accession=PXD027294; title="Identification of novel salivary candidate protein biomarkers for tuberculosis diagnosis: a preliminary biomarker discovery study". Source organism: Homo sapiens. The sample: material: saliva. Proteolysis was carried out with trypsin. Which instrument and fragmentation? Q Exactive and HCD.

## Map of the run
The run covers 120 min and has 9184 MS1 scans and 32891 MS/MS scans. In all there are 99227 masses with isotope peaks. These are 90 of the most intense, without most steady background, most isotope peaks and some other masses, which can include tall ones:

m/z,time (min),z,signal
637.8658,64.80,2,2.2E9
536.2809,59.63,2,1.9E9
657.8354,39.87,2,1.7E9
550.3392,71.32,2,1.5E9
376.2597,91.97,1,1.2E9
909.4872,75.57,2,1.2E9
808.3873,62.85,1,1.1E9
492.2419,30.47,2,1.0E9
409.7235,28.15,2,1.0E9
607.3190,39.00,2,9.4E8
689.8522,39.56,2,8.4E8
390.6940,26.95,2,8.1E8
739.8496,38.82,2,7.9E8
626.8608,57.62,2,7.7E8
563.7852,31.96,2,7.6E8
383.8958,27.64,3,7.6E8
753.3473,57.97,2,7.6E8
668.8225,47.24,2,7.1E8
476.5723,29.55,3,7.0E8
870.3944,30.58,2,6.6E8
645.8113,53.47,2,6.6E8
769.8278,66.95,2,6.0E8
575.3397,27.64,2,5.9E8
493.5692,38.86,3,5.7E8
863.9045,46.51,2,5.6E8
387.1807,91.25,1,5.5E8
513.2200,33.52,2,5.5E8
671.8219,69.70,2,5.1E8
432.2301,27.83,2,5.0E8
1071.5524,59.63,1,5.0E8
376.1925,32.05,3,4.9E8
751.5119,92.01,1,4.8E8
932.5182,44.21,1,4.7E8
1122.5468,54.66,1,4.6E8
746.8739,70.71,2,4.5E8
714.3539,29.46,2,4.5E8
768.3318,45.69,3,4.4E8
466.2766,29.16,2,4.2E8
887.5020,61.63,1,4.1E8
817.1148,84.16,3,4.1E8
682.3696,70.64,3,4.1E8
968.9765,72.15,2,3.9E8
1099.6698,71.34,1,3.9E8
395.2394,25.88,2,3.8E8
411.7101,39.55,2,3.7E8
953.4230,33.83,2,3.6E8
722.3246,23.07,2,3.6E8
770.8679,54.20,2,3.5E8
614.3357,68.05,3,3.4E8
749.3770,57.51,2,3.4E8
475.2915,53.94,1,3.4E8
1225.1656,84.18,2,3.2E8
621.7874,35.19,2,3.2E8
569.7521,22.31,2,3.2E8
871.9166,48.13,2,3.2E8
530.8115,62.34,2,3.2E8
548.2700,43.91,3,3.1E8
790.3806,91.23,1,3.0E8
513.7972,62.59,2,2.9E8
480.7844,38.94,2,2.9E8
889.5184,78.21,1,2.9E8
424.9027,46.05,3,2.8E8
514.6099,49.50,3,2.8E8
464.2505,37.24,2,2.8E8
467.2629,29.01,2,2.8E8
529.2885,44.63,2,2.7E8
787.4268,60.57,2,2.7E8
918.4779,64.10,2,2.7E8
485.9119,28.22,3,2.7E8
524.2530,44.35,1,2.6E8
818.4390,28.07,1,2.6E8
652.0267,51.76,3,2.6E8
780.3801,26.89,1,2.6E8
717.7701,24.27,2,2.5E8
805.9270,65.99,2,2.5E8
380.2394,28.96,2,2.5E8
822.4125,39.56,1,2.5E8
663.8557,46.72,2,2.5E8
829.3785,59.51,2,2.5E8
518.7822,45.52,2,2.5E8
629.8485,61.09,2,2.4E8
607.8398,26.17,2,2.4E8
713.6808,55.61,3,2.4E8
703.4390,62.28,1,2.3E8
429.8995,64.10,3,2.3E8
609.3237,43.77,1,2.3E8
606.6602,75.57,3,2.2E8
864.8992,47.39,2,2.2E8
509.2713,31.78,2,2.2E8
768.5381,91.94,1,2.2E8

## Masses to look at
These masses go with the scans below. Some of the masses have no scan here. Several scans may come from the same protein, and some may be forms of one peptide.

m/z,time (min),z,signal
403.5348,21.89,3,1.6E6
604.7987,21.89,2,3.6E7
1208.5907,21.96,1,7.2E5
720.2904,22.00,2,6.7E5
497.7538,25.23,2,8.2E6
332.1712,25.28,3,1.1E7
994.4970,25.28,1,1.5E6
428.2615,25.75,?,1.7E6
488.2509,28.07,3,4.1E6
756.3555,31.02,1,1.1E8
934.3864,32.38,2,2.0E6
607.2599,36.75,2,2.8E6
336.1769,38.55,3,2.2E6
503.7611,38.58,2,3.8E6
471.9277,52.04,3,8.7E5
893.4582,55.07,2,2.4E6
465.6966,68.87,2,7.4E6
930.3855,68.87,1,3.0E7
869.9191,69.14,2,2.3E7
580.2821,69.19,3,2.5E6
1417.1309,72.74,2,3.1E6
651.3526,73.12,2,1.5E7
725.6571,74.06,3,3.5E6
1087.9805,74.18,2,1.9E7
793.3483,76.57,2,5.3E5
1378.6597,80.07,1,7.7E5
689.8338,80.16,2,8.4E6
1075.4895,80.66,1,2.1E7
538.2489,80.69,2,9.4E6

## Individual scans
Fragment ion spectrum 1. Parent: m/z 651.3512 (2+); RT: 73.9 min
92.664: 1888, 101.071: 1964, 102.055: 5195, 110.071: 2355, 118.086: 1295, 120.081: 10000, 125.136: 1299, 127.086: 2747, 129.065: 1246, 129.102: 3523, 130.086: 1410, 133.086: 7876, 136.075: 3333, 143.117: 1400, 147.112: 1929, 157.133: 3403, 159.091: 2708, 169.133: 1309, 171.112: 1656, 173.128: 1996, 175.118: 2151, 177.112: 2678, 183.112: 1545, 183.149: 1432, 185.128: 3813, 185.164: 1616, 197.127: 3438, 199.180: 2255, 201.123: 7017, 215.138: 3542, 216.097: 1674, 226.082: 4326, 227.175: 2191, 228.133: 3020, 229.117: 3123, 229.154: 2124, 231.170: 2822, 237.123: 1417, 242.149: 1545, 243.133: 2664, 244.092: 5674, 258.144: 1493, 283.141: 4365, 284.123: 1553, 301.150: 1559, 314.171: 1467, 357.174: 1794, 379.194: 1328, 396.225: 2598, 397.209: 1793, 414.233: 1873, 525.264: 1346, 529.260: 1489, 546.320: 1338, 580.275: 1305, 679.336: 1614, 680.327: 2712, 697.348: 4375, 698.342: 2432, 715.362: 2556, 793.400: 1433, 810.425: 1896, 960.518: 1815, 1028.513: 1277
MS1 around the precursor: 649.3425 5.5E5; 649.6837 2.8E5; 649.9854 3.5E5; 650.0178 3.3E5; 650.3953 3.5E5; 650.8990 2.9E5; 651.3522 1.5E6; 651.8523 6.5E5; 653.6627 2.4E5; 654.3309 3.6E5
Peak labels: 118.086 [y1], 231.170 [y2], 301.150 [b2], 414.233 [b3], 715.362 [b6], 283.141 [b2-H2O], 284.123 [b2-NH3], 396.225 [b3-H2O], 397.209 [b3-NH3], 525.264 [b4-H2O], 697.348 [b6-H2O], 698.342 [b6-NH3], 810.425 [b7-H2O], 102.055 [a1], 314.171 [int(LEA)], 357.174 [int(INE)]
Candidate: EK[Carbamyl]LEATINELV, 0.80; else [Carbamyl]-EKLEATINELV, 0.05

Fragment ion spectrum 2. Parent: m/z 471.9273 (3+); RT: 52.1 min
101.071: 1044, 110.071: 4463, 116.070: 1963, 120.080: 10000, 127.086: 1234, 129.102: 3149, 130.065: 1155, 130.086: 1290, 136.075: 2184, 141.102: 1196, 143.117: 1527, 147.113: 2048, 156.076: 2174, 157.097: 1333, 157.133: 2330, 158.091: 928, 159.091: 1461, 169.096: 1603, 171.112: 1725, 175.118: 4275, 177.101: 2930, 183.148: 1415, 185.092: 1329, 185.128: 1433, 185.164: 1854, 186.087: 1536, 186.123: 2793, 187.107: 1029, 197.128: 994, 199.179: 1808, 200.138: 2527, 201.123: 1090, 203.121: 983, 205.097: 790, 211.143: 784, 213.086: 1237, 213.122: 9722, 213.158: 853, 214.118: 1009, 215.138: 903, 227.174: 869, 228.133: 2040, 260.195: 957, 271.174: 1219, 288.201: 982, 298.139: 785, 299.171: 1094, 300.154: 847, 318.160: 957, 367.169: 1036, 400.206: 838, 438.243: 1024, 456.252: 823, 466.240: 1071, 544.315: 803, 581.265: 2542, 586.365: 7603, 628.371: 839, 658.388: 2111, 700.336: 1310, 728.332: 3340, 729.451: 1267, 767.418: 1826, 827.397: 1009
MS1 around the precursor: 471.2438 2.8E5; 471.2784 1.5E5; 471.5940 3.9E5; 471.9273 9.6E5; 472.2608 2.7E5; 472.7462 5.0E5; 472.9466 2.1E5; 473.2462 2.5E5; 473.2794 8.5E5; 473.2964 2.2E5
Peak labels: 175.118 [y1], 288.201 [y2], 544.315 [y5], 466.240 [y9(2+)], 186.087 [b2], 299.171 [b3], 700.336 [b7], 101.071 [a1], 158.091 [a2], 271.174 [a3]
Candidate: QGLLAC[Carbamidomethyl]GVAQGALR, 0.70; else something else, 0.30

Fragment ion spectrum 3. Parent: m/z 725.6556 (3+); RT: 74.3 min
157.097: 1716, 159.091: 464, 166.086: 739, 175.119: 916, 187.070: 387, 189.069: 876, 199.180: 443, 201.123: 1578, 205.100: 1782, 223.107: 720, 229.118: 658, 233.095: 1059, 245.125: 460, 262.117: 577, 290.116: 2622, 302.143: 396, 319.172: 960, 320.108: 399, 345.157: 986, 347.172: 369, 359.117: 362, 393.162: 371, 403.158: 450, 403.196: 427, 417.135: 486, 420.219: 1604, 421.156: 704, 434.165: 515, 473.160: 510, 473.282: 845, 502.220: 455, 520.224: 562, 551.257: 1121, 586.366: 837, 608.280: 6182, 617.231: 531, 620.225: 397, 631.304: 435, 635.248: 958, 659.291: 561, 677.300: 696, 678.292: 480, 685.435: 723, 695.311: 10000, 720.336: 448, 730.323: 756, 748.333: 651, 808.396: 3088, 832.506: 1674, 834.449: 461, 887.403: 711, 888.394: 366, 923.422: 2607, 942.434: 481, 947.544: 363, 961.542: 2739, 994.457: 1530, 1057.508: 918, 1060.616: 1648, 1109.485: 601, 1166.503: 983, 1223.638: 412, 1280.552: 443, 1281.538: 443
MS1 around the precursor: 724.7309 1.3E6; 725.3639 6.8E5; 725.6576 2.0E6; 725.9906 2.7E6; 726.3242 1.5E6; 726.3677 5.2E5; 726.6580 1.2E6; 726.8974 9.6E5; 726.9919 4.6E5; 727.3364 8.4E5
Peak labels: 175.119 [y1], 319.172 [y3], 420.219 [y4], 551.257 [y5], 608.280 [y6], 695.311 [y7], 808.396 [y8], 923.422 [y9], 994.457 [y10], 1109.485 [y11], 1166.503 [y12], 1280.552 [y13], 233.095 [b2], 290.116 [b3], 421.156 [b4], 520.224 [b5], 635.248 [b6], 748.333 [b7], 245.125 [y2-NH3], 302.143 [y3-NH3], 403.196 [y4-NH3], 677.300 [y7-H2O], 730.323 [b7-H2O], 205.100 [a2], 393.162 [a4], 720.336 [a7], 187.070 [int(DA)], 189.069 [int(MG)], 201.123 [int(LS)], 229.118 [int(DI)], 262.117 [int(FN)], 320.108 [int(MGM)], 359.117 [int(GDAD)], 434.165 [int(FNGD)]
Candidate: TMGMVDIFNGDADLSGMTGSR, 0.99

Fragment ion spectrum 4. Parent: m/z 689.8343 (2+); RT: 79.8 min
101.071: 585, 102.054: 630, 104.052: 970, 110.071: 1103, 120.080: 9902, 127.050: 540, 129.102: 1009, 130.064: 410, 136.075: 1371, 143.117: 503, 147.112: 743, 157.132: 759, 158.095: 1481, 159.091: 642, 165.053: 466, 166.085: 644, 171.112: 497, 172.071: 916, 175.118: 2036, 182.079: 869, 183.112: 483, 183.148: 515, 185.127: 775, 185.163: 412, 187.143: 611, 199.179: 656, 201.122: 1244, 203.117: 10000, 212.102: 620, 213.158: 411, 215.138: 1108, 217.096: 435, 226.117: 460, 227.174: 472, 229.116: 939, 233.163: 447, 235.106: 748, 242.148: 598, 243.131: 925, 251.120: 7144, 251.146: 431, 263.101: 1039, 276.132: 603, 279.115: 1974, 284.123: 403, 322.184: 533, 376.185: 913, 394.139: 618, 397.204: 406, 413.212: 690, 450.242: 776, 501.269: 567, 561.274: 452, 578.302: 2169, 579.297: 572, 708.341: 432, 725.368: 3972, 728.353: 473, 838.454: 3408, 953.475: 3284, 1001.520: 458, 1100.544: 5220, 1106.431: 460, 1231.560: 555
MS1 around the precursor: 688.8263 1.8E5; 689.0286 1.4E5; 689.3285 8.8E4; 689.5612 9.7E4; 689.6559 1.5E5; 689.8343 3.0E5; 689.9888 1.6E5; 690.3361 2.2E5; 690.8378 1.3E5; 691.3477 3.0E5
Peak labels: 175.118 [y1], 322.184 [y2], 450.242 [y3], 578.302 [y4], 725.368 [y5], 838.454 [y6], 953.475 [y7], 1100.544 [y8], 279.115 [b2], 561.274 [y4-NH3], 708.341 [y5-NH3], 251.120 [a2], 201.122 [int(DL-CO)], 229.116 [int(DL)], 235.106 [int(FD-CO)], 263.101 [int(FD)], 276.132 [int(FQ)], 376.185 [int(FDL)], 394.139 [int(MFD)], 101.071 [imm(Q)], 104.052 [imm(M)], 120.080 [imm(F)]
Candidate: FMFDLFQQFR, 0.99

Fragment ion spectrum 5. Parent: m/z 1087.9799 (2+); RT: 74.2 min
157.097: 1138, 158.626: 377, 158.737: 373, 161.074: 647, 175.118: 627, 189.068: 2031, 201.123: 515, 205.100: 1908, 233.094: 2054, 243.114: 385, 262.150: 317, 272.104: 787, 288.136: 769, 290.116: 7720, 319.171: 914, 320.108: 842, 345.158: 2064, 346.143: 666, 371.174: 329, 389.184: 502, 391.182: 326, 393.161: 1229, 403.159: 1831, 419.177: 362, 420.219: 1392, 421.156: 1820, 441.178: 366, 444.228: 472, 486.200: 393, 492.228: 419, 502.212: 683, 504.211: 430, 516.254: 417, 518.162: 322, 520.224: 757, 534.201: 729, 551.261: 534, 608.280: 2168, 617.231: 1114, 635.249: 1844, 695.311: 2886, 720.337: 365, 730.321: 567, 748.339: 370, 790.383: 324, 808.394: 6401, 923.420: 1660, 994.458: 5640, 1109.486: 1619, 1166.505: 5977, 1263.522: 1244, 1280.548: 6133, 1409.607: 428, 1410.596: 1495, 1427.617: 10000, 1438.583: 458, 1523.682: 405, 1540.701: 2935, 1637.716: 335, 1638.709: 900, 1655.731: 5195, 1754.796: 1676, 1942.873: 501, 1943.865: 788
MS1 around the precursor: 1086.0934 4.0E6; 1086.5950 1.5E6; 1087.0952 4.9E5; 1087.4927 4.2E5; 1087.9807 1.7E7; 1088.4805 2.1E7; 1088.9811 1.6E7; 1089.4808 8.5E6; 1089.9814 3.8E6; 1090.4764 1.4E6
Same neutral mass as scan 3, at another charge and at about the same time. Shared peaks include scan 3's y6, y7, y8, y9, y10, y11, y12 and y13.
Peak labels: 175.118 [y1], 262.150 [y2], 319.171 [y3], 420.219 [y4], 551.261 [y5], 608.280 [y6], 695.311 [y7], 808.394 [y8], 923.420 [y9], 994.458 [y10], 1109.486 [y11], 1166.505 [y12], 1280.548 [y13], 1427.617 [y14], 1540.701 [y15], 1655.731 [y16], 1754.796 [y17], 233.094 [b2], 290.116 [b3], 421.156 [b4], 520.224 [b5], 635.249 [b6], 748.339 [b7], 790.383 [y8-H2O], 1263.522 [y13-NH3], 1409.607 [y14-H2O], 1410.596 [y14-NH3], 1523.682 [y15-NH3], 1637.716 [y16-H2O], 1638.709 [y16-NH3], 272.104 [b3-H2O], 502.212 [b5-H2O], 730.321 [b7-H2O], 205.100 [a2], 393.161 [a4], 492.228 [a5], 720.337 [a7], 161.074 [int(MG-CO)], 189.068 [int(MG)], 201.123 [int(LS)], 288.136 [int(GMV)], 320.108 [int(MGM)], 346.143 [int(MVD)], 389.184 [int(LSGM)], 419.177 [int(MGMV)]
Candidate: TMGMVDIFNGDADLSGMTGSR, 0.99

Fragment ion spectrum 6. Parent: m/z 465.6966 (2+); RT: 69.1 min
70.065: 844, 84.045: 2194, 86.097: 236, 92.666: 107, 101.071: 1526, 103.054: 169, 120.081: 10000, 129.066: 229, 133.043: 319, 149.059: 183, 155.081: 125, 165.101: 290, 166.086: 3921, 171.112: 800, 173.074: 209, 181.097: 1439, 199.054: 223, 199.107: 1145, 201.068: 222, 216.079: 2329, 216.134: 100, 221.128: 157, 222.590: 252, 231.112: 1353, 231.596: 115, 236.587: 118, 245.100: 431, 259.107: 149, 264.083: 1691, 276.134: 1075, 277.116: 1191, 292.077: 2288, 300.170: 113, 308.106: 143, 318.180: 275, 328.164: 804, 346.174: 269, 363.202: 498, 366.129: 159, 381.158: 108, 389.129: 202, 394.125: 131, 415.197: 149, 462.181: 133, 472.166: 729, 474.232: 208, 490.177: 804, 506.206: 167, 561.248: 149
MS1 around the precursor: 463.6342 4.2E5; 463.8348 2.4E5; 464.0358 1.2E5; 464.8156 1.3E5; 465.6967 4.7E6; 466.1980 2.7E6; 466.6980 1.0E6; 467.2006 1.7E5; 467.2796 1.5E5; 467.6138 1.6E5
Peak labels: 166.086 [y1], 292.077 [b2], 389.129 [b3], 490.177 [b4], 276.134 [y2-H2O], 277.116 [y2-NH3], 472.166 [b4-H2O], 133.043 [a1], 264.083 [a2], 462.181 [a4], 171.112 [int(PT-CO)], 181.097 [int(PT-H2O)], 199.107 [int(PT)], 328.164 [int(PTF-H2O)], 346.174 [int(PTF)], 474.232 [int(PTFQ)], 70.065 [imm(P)], 84.045 [imm(Q-NH3)], 101.071 [imm(Q)], 120.081 [imm(F)]
Candidate: C[Carbamidomethyl]MPTFQF, 0.90

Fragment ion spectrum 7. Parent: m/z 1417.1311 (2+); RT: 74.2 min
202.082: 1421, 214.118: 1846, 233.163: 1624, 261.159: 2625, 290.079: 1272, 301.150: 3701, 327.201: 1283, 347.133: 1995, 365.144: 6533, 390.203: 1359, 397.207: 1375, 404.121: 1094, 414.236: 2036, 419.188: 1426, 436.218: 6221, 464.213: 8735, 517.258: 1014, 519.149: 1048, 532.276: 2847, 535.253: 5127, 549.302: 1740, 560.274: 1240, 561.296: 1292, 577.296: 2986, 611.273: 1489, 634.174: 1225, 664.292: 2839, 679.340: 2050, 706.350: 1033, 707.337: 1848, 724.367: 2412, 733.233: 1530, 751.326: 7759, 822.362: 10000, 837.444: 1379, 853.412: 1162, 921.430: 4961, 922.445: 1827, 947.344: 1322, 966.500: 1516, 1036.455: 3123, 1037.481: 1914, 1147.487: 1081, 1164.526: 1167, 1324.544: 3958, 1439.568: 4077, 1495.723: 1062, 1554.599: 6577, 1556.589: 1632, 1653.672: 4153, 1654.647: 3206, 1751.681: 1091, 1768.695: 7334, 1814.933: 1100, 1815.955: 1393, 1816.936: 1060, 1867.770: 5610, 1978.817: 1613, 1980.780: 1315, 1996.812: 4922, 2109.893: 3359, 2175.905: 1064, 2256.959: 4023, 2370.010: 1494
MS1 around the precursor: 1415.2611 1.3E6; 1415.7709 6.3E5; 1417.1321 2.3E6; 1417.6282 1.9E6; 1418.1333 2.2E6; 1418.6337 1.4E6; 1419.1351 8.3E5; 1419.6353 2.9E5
Peak labels: 535.253 [y4], 664.292 [y5], 751.326 [y6], 822.362 [y7], 921.430 [y8], 1036.455 [y9], 1164.526 [y10], 1324.544 [y11], 1439.568 [y12], 1554.599 [y13], 1653.672 [y14], 1768.695 [y15], 1867.770 [y16], 1996.812 [y17], 2109.893 [y18], 2256.959 [y19], 2370.010 [y20], 365.144 [b3], 464.213 [b4], 577.296 [b5], 724.367 [b6], 837.444 [b7], 966.500 [b8], 1147.487 [y10-NH3], 1751.681 [y15-NH3], 1978.817 [y17-H2O], 347.133 [b3-H2O], 560.274 [b5-NH3], 706.350 [b6-H2O], 707.337 [b6-NH3], 436.218 [a4], 549.302 [a5], 202.082 [int(SN)], 214.118 [int(NV)], 233.163 [int(IF-CO)], 261.159 [int(IF)], 290.079 [int(EC[Carbamidomethyl])], 301.150 [int(SNV)], 327.201 [int(NVI)], 390.203 [int(FLE)], 404.121 [int(DC[Carbamidomethyl]Q)], 414.236 [int(SNVI)], 519.149 [int(DDC[Carbamidomethyl]Q)]
Candidate: YSNVIFLEVDVDDC[Carbamidomethyl]QDVASEC[Carbamidomethyl]EVK, 0.99

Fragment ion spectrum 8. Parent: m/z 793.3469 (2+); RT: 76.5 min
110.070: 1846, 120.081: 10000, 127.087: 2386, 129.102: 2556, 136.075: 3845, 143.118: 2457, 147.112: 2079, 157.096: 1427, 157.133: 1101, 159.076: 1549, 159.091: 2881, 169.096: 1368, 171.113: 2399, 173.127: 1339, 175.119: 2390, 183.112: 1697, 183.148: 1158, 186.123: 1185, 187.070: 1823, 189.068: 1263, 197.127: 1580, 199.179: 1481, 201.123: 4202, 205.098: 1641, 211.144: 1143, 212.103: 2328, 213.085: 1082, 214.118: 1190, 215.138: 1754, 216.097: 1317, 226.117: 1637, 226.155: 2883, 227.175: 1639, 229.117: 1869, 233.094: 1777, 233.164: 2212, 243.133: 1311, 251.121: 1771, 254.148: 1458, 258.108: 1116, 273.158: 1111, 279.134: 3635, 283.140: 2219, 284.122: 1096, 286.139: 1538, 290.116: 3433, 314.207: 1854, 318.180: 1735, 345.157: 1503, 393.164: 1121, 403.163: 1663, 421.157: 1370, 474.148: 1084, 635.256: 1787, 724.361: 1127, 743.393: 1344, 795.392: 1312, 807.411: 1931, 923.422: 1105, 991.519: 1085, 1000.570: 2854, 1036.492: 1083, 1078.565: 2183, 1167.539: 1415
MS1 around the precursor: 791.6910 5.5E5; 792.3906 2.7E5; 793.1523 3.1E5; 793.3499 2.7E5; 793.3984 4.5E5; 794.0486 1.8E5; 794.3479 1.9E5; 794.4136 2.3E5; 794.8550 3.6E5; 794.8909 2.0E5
Peak labels: 233.094 [b2], 290.116 [b3], 421.157 [b4], 635.256 [b6], 201.123 [y2-H2O], 205.098 [a2], 393.164 [a4], 120.081 [imm(F)]
Candidate: TMGMVDIFNGDADLS, 0.45; else something else, 0.55

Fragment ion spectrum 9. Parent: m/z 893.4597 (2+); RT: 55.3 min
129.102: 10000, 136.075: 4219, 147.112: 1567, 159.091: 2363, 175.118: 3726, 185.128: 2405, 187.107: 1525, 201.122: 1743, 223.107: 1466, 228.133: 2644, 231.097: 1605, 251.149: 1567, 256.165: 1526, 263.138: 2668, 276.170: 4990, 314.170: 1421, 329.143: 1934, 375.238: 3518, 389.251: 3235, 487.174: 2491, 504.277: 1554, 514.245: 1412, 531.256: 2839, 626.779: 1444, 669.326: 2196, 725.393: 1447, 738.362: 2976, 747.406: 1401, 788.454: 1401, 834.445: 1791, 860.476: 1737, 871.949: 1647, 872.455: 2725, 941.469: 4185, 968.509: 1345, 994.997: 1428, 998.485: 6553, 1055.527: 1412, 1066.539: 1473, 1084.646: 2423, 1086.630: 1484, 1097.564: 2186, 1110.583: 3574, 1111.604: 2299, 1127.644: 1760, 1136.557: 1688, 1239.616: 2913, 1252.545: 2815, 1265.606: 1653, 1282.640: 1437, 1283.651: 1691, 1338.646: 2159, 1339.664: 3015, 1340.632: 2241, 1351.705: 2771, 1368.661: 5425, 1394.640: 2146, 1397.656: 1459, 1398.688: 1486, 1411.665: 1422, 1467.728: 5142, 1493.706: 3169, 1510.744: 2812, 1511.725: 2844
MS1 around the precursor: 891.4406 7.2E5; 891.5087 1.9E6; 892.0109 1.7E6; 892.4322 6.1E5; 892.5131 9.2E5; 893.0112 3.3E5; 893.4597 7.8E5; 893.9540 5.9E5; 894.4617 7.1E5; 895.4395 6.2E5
Peak labels: 175.118 [y1], 389.251 [y3], 788.454 [y6], 1066.539 [y8], 1411.665 [y11], 1510.744 [y12], 276.170 [b2], 375.238 [b3], 504.277 [b4], 1282.640 [b10], 1397.656 [b11], 1136.557 [y9-NH3], 1394.640 [y11-NH3], 1493.706 [y12-NH3], 1265.606 [b10-NH3], 136.075 [imm(Y)], 1283.651 [b10 iso1]
Candidate: FKVEESYDLK[Carbamyl]DTLR, 0.80; else something else, 0.20

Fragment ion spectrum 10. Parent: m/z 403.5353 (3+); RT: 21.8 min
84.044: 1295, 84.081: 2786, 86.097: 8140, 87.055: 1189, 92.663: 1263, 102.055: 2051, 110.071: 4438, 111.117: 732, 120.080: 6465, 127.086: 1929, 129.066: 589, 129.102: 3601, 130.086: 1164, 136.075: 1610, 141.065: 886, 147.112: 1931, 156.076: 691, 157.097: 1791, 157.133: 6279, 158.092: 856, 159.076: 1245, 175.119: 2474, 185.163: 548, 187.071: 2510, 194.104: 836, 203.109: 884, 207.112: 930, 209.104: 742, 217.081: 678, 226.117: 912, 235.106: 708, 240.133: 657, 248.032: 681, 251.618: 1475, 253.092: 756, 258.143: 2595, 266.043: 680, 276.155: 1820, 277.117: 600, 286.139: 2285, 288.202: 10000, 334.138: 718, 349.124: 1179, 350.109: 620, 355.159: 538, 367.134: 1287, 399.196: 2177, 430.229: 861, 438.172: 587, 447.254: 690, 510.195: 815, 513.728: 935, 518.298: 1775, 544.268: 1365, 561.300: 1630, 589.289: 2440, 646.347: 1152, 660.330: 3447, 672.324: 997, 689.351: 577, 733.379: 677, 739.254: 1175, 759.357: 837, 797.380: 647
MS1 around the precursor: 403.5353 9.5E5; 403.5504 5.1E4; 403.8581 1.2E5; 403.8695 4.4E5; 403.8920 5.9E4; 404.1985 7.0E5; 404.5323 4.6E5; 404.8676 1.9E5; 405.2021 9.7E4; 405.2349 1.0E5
Peak labels: 147.112 [y1], 276.155 [y2], 447.254 [y3], 561.300 [y4], 689.351 [y6], 157.097 [b2], 286.139 [b3], 130.086 [y1-NH3], 430.229 [y3-NH3], 544.268 [y4-NH3], 672.324 [y6-NH3], 759.357 [y7-NH3], 129.102 [a2], 258.143 [a3], 334.138 [int(GEF)], 84.044 [imm(E-H2O)], 84.081 [imm(K-NH3)], 87.055 [imm(N)], 102.055 [imm(E)], 120.080 [imm(F)]
Candidate: VGEFSGANK[Carbamyl]EK, 0.90

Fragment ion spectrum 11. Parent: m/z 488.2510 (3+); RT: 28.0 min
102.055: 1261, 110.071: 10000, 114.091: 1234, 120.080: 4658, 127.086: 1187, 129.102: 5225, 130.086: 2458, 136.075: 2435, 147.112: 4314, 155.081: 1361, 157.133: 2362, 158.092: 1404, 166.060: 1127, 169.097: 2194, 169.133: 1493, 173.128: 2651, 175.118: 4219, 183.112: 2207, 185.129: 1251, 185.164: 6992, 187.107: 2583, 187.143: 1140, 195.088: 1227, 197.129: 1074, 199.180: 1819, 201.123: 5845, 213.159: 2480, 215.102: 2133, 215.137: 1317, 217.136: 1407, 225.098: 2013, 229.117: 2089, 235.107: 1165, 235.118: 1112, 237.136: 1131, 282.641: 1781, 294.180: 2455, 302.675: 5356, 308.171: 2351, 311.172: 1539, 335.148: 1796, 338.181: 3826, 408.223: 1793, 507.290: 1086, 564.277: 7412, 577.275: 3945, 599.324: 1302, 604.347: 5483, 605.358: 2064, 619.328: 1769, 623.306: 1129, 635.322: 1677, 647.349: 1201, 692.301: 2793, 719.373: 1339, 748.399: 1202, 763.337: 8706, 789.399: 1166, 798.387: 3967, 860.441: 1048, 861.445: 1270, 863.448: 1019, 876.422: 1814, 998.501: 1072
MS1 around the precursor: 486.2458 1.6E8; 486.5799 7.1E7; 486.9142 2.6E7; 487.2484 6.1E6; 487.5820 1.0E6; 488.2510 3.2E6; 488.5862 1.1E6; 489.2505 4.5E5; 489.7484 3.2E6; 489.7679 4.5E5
Peak labels: 175.118 [y1], 338.181 [y2], 564.277 [y4], 282.641 [y4(2+)], 798.387 [y6], 998.501 [y8], 229.117 [b2], 158.092 [y1-NH3], 647.349 [b6-H2O], 102.055 [a1], 201.123 [a2], 110.071 [imm(H)], 136.075 [imm(Y)]
Candidate: EVVHSIPHPEYR, 0.99

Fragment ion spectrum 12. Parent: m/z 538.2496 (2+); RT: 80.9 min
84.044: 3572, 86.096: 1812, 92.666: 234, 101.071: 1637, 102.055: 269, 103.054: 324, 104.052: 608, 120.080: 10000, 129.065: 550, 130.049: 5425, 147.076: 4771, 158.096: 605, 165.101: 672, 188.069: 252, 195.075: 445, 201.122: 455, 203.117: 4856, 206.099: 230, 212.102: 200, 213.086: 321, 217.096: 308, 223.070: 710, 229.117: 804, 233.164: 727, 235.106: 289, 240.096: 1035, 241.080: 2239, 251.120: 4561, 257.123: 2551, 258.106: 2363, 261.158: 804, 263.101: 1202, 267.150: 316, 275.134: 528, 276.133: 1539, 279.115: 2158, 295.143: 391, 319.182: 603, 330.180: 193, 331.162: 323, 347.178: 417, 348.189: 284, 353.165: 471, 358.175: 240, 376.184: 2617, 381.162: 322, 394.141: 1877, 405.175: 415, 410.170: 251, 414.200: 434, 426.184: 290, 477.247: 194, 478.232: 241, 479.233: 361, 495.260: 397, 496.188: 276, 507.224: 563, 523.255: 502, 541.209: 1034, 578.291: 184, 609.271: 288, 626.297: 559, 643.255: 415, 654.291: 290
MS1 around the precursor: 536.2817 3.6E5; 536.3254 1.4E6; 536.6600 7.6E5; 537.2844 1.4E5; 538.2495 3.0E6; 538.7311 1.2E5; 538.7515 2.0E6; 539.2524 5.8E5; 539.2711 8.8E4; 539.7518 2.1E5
Against scan 4, this peptide measures about 303.17 Da lighter. The peaks in common include that scan's b2. Shifted by that mass: that scan's y3 to 147.076 (y1 here), y4 to 275.134 (y2 here).
Peak labels: 147.076 [y1], 275.134 [y2], 279.115 [b2], 426.184 [b3], 541.209 [b4], 654.291 [b5], 129.065 [y1-H2O], 130.049 [y1-NH3], 257.123 [y2-H2O], 258.106 [y2-NH3], 405.175 [y3-NH3], 251.120 [a2], 626.297 [a5], 201.122 [int(DL-CO)], 229.117 [int(DL)], 233.164 [int(LF-CO)], 235.106 [int(FD-CO)], 261.158 [int(LF)], 263.101 [int(FD)], 276.133 [int(FQ)], 376.184 [int(FDL)], 394.141 [int(MFD)], 507.224 [int(MFDL)], 523.255 [int(FDLF)], 84.044 [imm(Q-NH3)], 86.096 [imm(L/I)], 101.071 [imm(Q)], 104.052 [imm(M)], 120.080 [imm(F)]
Candidate: FMFDLFQQ, 0.99

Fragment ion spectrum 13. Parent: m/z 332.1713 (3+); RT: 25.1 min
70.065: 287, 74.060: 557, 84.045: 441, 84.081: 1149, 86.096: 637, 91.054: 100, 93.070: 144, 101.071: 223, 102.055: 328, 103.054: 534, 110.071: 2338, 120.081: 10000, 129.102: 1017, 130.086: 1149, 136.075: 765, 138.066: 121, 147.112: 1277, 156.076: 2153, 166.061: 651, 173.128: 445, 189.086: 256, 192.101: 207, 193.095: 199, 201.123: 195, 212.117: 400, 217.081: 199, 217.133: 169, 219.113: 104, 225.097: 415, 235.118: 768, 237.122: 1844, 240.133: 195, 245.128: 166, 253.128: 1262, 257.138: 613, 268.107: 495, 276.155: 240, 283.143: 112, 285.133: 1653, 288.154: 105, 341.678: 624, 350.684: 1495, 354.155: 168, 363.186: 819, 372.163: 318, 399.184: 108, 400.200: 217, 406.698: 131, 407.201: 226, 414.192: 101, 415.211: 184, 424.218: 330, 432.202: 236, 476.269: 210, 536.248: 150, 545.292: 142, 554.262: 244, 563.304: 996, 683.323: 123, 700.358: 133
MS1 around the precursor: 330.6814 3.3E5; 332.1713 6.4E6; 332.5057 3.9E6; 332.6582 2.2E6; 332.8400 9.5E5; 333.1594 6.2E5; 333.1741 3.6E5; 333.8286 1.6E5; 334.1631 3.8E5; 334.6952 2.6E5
Peak labels: 147.112 [y1], 74.060 [y1(2+)], 276.155 [y2], 363.186 [y3], 476.269 [y4], 563.304 [y5], 700.358 [y6], 350.684 [y6(2+)], 424.218 [y7(2+)], 432.202 [b3], 129.102 [y1-H2O], 130.086 [y1-NH3], 545.292 [y5-H2O], 341.678 [y6-H2O(2+)], 415.211 [y7-H2O(2+)], 414.192 [b3-H2O], 173.128 [int(SL-CO)], 189.086 [int(SE-CO)], 201.123 [int(SL)], 217.081 [int(SE)], 225.097 [int(HS)], 257.138 [int(FH-CO)], 285.133 [int(FH)], 288.154 [int(SLS)], 354.155 [int(FHS-H2O)], 372.163 [int(FHS)], 84.045 [imm(E-H2O)], 84.081 [imm(K-NH3)], 86.096 [imm(L/I)], 102.055 [imm(E)], 110.071 [imm(H)], 120.081 [imm(F)]
Candidate: FFHSLSEK, 0.99

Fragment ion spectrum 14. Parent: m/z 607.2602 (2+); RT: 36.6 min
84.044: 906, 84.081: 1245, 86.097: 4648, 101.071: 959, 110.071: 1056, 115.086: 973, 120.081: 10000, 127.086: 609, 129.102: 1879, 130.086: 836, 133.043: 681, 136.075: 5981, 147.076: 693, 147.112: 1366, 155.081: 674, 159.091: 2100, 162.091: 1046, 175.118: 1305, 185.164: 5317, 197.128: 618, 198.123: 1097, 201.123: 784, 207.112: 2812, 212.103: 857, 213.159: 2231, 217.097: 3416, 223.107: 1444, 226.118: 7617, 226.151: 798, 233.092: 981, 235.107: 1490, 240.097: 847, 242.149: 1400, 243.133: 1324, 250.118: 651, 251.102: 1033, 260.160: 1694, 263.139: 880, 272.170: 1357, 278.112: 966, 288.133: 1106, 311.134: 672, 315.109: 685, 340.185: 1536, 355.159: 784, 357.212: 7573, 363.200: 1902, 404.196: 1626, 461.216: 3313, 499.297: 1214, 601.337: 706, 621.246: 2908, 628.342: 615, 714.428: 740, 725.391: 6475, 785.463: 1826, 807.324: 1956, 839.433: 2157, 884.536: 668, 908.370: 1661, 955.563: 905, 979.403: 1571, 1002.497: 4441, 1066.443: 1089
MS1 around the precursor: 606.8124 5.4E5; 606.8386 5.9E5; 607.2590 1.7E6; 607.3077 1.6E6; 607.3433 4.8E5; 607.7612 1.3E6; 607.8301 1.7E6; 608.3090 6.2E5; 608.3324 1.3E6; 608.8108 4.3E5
Peak labels: 147.112 [y1], 404.196 [y3], 461.216 [y4], 621.246 [y5], 807.324 [y6], 908.370 [y7], 979.403 [y8], 1066.443 [y9], 235.107 [b2], 129.102 [y1-H2O], 130.086 [y1-NH3], 217.097 [b2-H2O], 288.133 [b3-H2O], 207.112 [a2], 315.109 [int(C[Carbamidomethyl]GP)], 84.081 [imm(K-NH3)], 120.081 [imm(F)], 133.043 [imm(C(cam))], 159.091 [imm(W)]
Candidate: FSATWC[Carbamidomethyl]GPC[Carbamidomethyl]K, 0.99

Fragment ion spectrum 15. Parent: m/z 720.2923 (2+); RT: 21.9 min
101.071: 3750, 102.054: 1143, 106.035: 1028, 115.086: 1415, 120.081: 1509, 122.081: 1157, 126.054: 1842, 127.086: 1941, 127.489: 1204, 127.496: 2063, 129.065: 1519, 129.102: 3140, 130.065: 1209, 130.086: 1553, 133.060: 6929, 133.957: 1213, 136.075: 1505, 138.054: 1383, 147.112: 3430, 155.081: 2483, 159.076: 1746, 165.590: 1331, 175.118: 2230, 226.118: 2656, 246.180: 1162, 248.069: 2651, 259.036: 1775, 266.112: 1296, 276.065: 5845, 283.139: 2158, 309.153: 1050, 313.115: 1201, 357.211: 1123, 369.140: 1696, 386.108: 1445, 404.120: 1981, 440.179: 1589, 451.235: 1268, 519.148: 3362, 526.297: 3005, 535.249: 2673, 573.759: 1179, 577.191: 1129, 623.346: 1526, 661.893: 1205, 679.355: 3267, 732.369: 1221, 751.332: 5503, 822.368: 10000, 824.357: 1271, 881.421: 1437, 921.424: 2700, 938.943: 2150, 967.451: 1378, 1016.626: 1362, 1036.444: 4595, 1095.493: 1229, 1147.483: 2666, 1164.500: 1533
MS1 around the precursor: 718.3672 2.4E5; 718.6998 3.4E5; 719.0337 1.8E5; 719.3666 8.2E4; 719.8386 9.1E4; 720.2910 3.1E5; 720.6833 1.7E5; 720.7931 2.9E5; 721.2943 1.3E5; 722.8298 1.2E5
Relative to scan 7, the neutral mass is about 1393.68 Da lighter. Shared peaks include scan 7's y4, y6, y7, y8 and y9.
Peak labels: 147.112 [y1], 246.180 [y2], 535.249 [y4], 751.332 [y6], 822.368 [y7], 921.424 [y8], 1036.444 [y9], 1164.500 [y10], 276.065 [b2], 404.120 [b3], 519.148 [b4], 129.102 [y1-H2O], 130.086 [y1-NH3], 357.211 [y3-H2O], 1147.483 [y10-NH3], 573.759 [y10-H2O(2+)], 386.108 [b3-H2O], 248.069 [a2], 159.076 [int(AS)], 101.071 [imm(Q)], 102.054 [imm(E)]
Candidate: DC[Carbamidomethyl]QDVASEC[Carbamidomethyl]EVK, 0.99

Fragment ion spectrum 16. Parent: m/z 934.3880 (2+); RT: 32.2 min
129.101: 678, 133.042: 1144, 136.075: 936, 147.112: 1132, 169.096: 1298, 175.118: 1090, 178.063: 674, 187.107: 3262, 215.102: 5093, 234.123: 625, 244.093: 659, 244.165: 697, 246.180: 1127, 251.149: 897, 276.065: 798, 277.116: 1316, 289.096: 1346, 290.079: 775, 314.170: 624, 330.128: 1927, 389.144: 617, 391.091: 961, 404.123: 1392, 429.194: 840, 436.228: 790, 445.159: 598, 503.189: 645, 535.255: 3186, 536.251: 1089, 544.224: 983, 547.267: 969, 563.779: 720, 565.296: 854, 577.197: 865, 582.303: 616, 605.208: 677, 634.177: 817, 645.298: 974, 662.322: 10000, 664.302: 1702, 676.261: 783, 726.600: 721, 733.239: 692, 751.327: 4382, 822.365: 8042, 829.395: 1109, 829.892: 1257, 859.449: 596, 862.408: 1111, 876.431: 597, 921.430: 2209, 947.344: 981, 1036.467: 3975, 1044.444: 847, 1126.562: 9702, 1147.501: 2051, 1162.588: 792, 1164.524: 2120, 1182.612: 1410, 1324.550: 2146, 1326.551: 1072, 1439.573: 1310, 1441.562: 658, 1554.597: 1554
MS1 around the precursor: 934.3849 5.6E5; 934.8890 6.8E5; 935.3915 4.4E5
Compared with scan 15, the neutral mass is about 428.19 Da heavier. Shared peaks include scan 15's y1, y2, y4, y6, y7, y8, y9 and y10. Shifted by that mass: scan 15's b4 to 947.344 (b8 here).
Peak labels: 147.112 [y1], 246.180 [y2], 535.255 [y4], 664.302 [y5], 751.327 [y6], 822.365 [y7], 921.430 [y8], 1036.467 [y9], 1164.524 [y10], 1324.550 [y11], 1439.573 [y12], 1554.597 [y13], 215.102 [b2], 314.170 [b3], 429.194 [b4], 544.224 [b5], 947.344 [b8], 129.101 [y1-H2O], 1147.501 [y10-NH3], 187.107 [a2], 244.093 [int(QD)], 276.065 [int(DC[Carbamidomethyl])], 289.096 [int(C[Carbamidomethyl]Q)], 290.079 [int(EC[Carbamidomethyl])], 330.128 [int(DVD)], 391.091 [int(DDC[Carbamidomethyl])], 404.123 [int(DC[Carbamidomethyl]Q)], 445.159 [int(DVDD)], 503.189 [int(C[Carbamidomethyl]QDV)], 133.042 [imm(C(cam))]
Candidate: VDVDDC[Carbamidomethyl]QDVASEC[Carbamidomethyl]EVK, 0.99

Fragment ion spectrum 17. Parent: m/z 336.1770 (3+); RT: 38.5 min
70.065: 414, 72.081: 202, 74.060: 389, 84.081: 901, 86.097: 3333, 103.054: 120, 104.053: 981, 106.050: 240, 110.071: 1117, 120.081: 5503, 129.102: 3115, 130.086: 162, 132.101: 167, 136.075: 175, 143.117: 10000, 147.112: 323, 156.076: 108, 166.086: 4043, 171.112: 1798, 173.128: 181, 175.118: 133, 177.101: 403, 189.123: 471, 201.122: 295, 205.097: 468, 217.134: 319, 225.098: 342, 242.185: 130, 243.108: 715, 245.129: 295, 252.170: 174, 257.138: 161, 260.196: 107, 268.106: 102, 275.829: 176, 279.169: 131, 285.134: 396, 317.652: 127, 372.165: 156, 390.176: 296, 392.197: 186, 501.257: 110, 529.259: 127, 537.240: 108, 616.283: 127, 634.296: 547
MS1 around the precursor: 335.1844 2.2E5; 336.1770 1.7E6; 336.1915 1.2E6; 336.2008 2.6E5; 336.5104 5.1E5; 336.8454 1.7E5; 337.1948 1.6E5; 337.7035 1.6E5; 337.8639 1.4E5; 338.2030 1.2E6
Peak labels: 106.050 [y1], 243.108 [y2], 390.176 [y3], 537.240 [y4], 634.296 [y5], 317.652 [y5(2+)], 245.129 [b2], 225.098 [y2-H2O], 372.165 [y3-H2O], 616.283 [y5-H2O], 217.134 [a2], 392.197 [int(PFF)], 70.065 [imm(P)], 84.081 [imm(K-NH3)], 86.097 [imm(L/I)], 104.053 [imm(M)], 110.071 [imm(H)], 120.081 [imm(F)]
Candidate: MIKPFFHS, 0.95

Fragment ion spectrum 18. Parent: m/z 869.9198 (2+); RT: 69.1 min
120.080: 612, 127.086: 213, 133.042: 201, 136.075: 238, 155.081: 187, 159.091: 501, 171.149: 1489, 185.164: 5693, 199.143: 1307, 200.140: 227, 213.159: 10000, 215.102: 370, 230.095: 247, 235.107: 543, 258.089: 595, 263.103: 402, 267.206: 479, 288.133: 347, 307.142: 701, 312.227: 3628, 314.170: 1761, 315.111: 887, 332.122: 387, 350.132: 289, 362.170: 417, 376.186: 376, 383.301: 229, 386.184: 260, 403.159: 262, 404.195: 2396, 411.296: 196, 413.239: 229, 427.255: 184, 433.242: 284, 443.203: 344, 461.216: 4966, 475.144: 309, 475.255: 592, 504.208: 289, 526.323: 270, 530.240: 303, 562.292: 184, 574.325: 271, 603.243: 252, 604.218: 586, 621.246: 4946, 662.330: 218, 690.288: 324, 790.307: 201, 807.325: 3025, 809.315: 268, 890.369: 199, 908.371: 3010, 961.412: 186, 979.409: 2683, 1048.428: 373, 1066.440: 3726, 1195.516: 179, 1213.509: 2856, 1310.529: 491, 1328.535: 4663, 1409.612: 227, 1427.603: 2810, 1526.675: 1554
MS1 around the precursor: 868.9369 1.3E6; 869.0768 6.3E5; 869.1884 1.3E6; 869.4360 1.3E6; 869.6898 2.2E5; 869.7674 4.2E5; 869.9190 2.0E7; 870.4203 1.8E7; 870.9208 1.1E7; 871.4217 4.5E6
Relative to scan 14, this peptide measures about 525.32 Da heavier. Shared peaks include scan 14's y3, y4, y5, y6, y7, y8 and y9.
Peak labels: 307.142 [y2], 404.195 [y3], 461.216 [y4], 621.246 [y5], 807.325 [y6], 908.371 [y7], 979.409 [y8], 1066.440 [y9], 1213.509 [y10], 1328.535 [y11], 1427.603 [y12], 1526.675 [y13], 213.159 [b2], 312.227 [b3], 411.296 [b4], 526.323 [b5], 386.184 [y3-H2O], 443.203 [y4-H2O], 604.218 [y5-NH3], 890.369 [y7-H2O], 1048.428 [y9-H2O], 1310.529 [y11-H2O], 185.164 [a2], 383.301 [a4], 127.086 [int(GP-CO)], 155.081 [int(GP)], 171.149 [int(VV-CO)], 199.143 [int(VV)], 215.102 [int(VD)], 230.095 [int(PC[Carbamidomethyl]-CO)], 235.107 [int(FS)], 258.089 [int(PC[Carbamidomethyl])], 263.103 [int(DF)], 288.133 [int(TW)], 314.170 [int(VVD)], 315.111 [int(C[Carbamidomethyl]GP)], 332.122 [int(DFS-H2O)], 350.132 [int(DFS)], 362.170 [int(VDF)], 413.239 [int(VVVD)], 475.144 [int(C[Carbamidomethyl]GPC[Carbamidomethyl])], 120.080 [imm(F)], 133.042 [imm(C(cam))], 159.091 [imm(W)]
Candidate: LVVVDFSATWC[Carbamidomethyl]GPC[Carbamidomethyl]K, 0.99

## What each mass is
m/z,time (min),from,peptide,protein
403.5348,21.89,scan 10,VGEFSGANK[Carbamyl]EK,TXN
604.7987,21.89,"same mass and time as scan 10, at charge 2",VGEFSGANK[Carbamyl]EK,TXN
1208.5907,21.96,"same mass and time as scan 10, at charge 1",VGEFSGANK[Carbamyl]EK,TXN
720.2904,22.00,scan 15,DC[Carbamidomethyl]QDVASEC[Carbamidomethyl]EVK,TXN
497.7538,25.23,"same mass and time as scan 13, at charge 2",FFHSLSEK,TXN
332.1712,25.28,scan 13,FFHSLSEK,TXN
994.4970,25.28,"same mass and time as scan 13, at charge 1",FFHSLSEK,TXN
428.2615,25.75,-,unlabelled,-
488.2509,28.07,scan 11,EVVHSIPHPEYR,KLK13
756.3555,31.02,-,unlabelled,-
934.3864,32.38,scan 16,VDVDDC[Carbamidomethyl]QDVASEC[Carbamidomethyl]EVK,TXN
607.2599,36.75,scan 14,FSATWC[Carbamidomethyl]GPC[Carbamidomethyl]K,TXN
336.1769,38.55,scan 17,MIKPFFHS,TXN
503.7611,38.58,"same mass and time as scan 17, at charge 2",MIKPFFHS,TXN
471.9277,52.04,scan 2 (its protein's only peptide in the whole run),QGLLAC[Carbamidomethyl]GVAQGALR (uncertain),"PGLYRP1, if the peptide is right (rests on one peptide)"
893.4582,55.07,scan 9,FKVEESYDLK[Carbamyl]DTLR (uncertain),"SERPINB3, if the peptide is right"
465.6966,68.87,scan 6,C[Carbamidomethyl]MPTFQF,TXN
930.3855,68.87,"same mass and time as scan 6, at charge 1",C[Carbamidomethyl]MPTFQF,TXN
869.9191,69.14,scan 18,LVVVDFSATWC[Carbamidomethyl]GPC[Carbamidomethyl]K,TXN
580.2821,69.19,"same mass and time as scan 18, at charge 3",LVVVDFSATWC[Carbamidomethyl]GPC[Carbamidomethyl]K,TXN
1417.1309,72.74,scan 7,YSNVIFLEVDVDDC[Carbamidomethyl]QDVASEC[Carbamidomethyl]EVK,TXN
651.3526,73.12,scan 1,EK[Carbamyl]LEATINELV (site uncertain),TXN
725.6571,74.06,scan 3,TMGMVDIFNGDADLSGMTGSR,SERPINB3
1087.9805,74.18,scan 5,TMGMVDIFNGDADLSGMTGSR,SERPINB3
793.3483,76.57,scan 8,TMGMVDIFNGDADLS (only a guess),"SERPINB3, if the peptide is right"
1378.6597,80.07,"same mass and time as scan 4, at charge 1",FMFDLFQQFR,SERPINB3 (or a close relative)
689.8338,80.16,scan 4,FMFDLFQQFR,SERPINB3 (or a close relative)
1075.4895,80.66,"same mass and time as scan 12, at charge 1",FMFDLFQQ,SERPINB3 (or a close relative)
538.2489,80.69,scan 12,FMFDLFQQ,SERPINB3 (or a close relative)

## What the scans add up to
- Scans 1, 6, 7, 10, 13, 14, 15, 16, 17 and 18: 10 peptides of Thioredoxin (TXN, P10599). These scans cover residues 22-79 and 86-105 of its 105 residues.
- Scans 3, 4, 5 and 12: 3 peptides of Serpin B3 (SERPINB3, P29508). These scans cover residues 11-20 and 301-321 of its 390 residues. 2 of the peptides could also come from a close relative. Scans 8 and 9 may belong here too.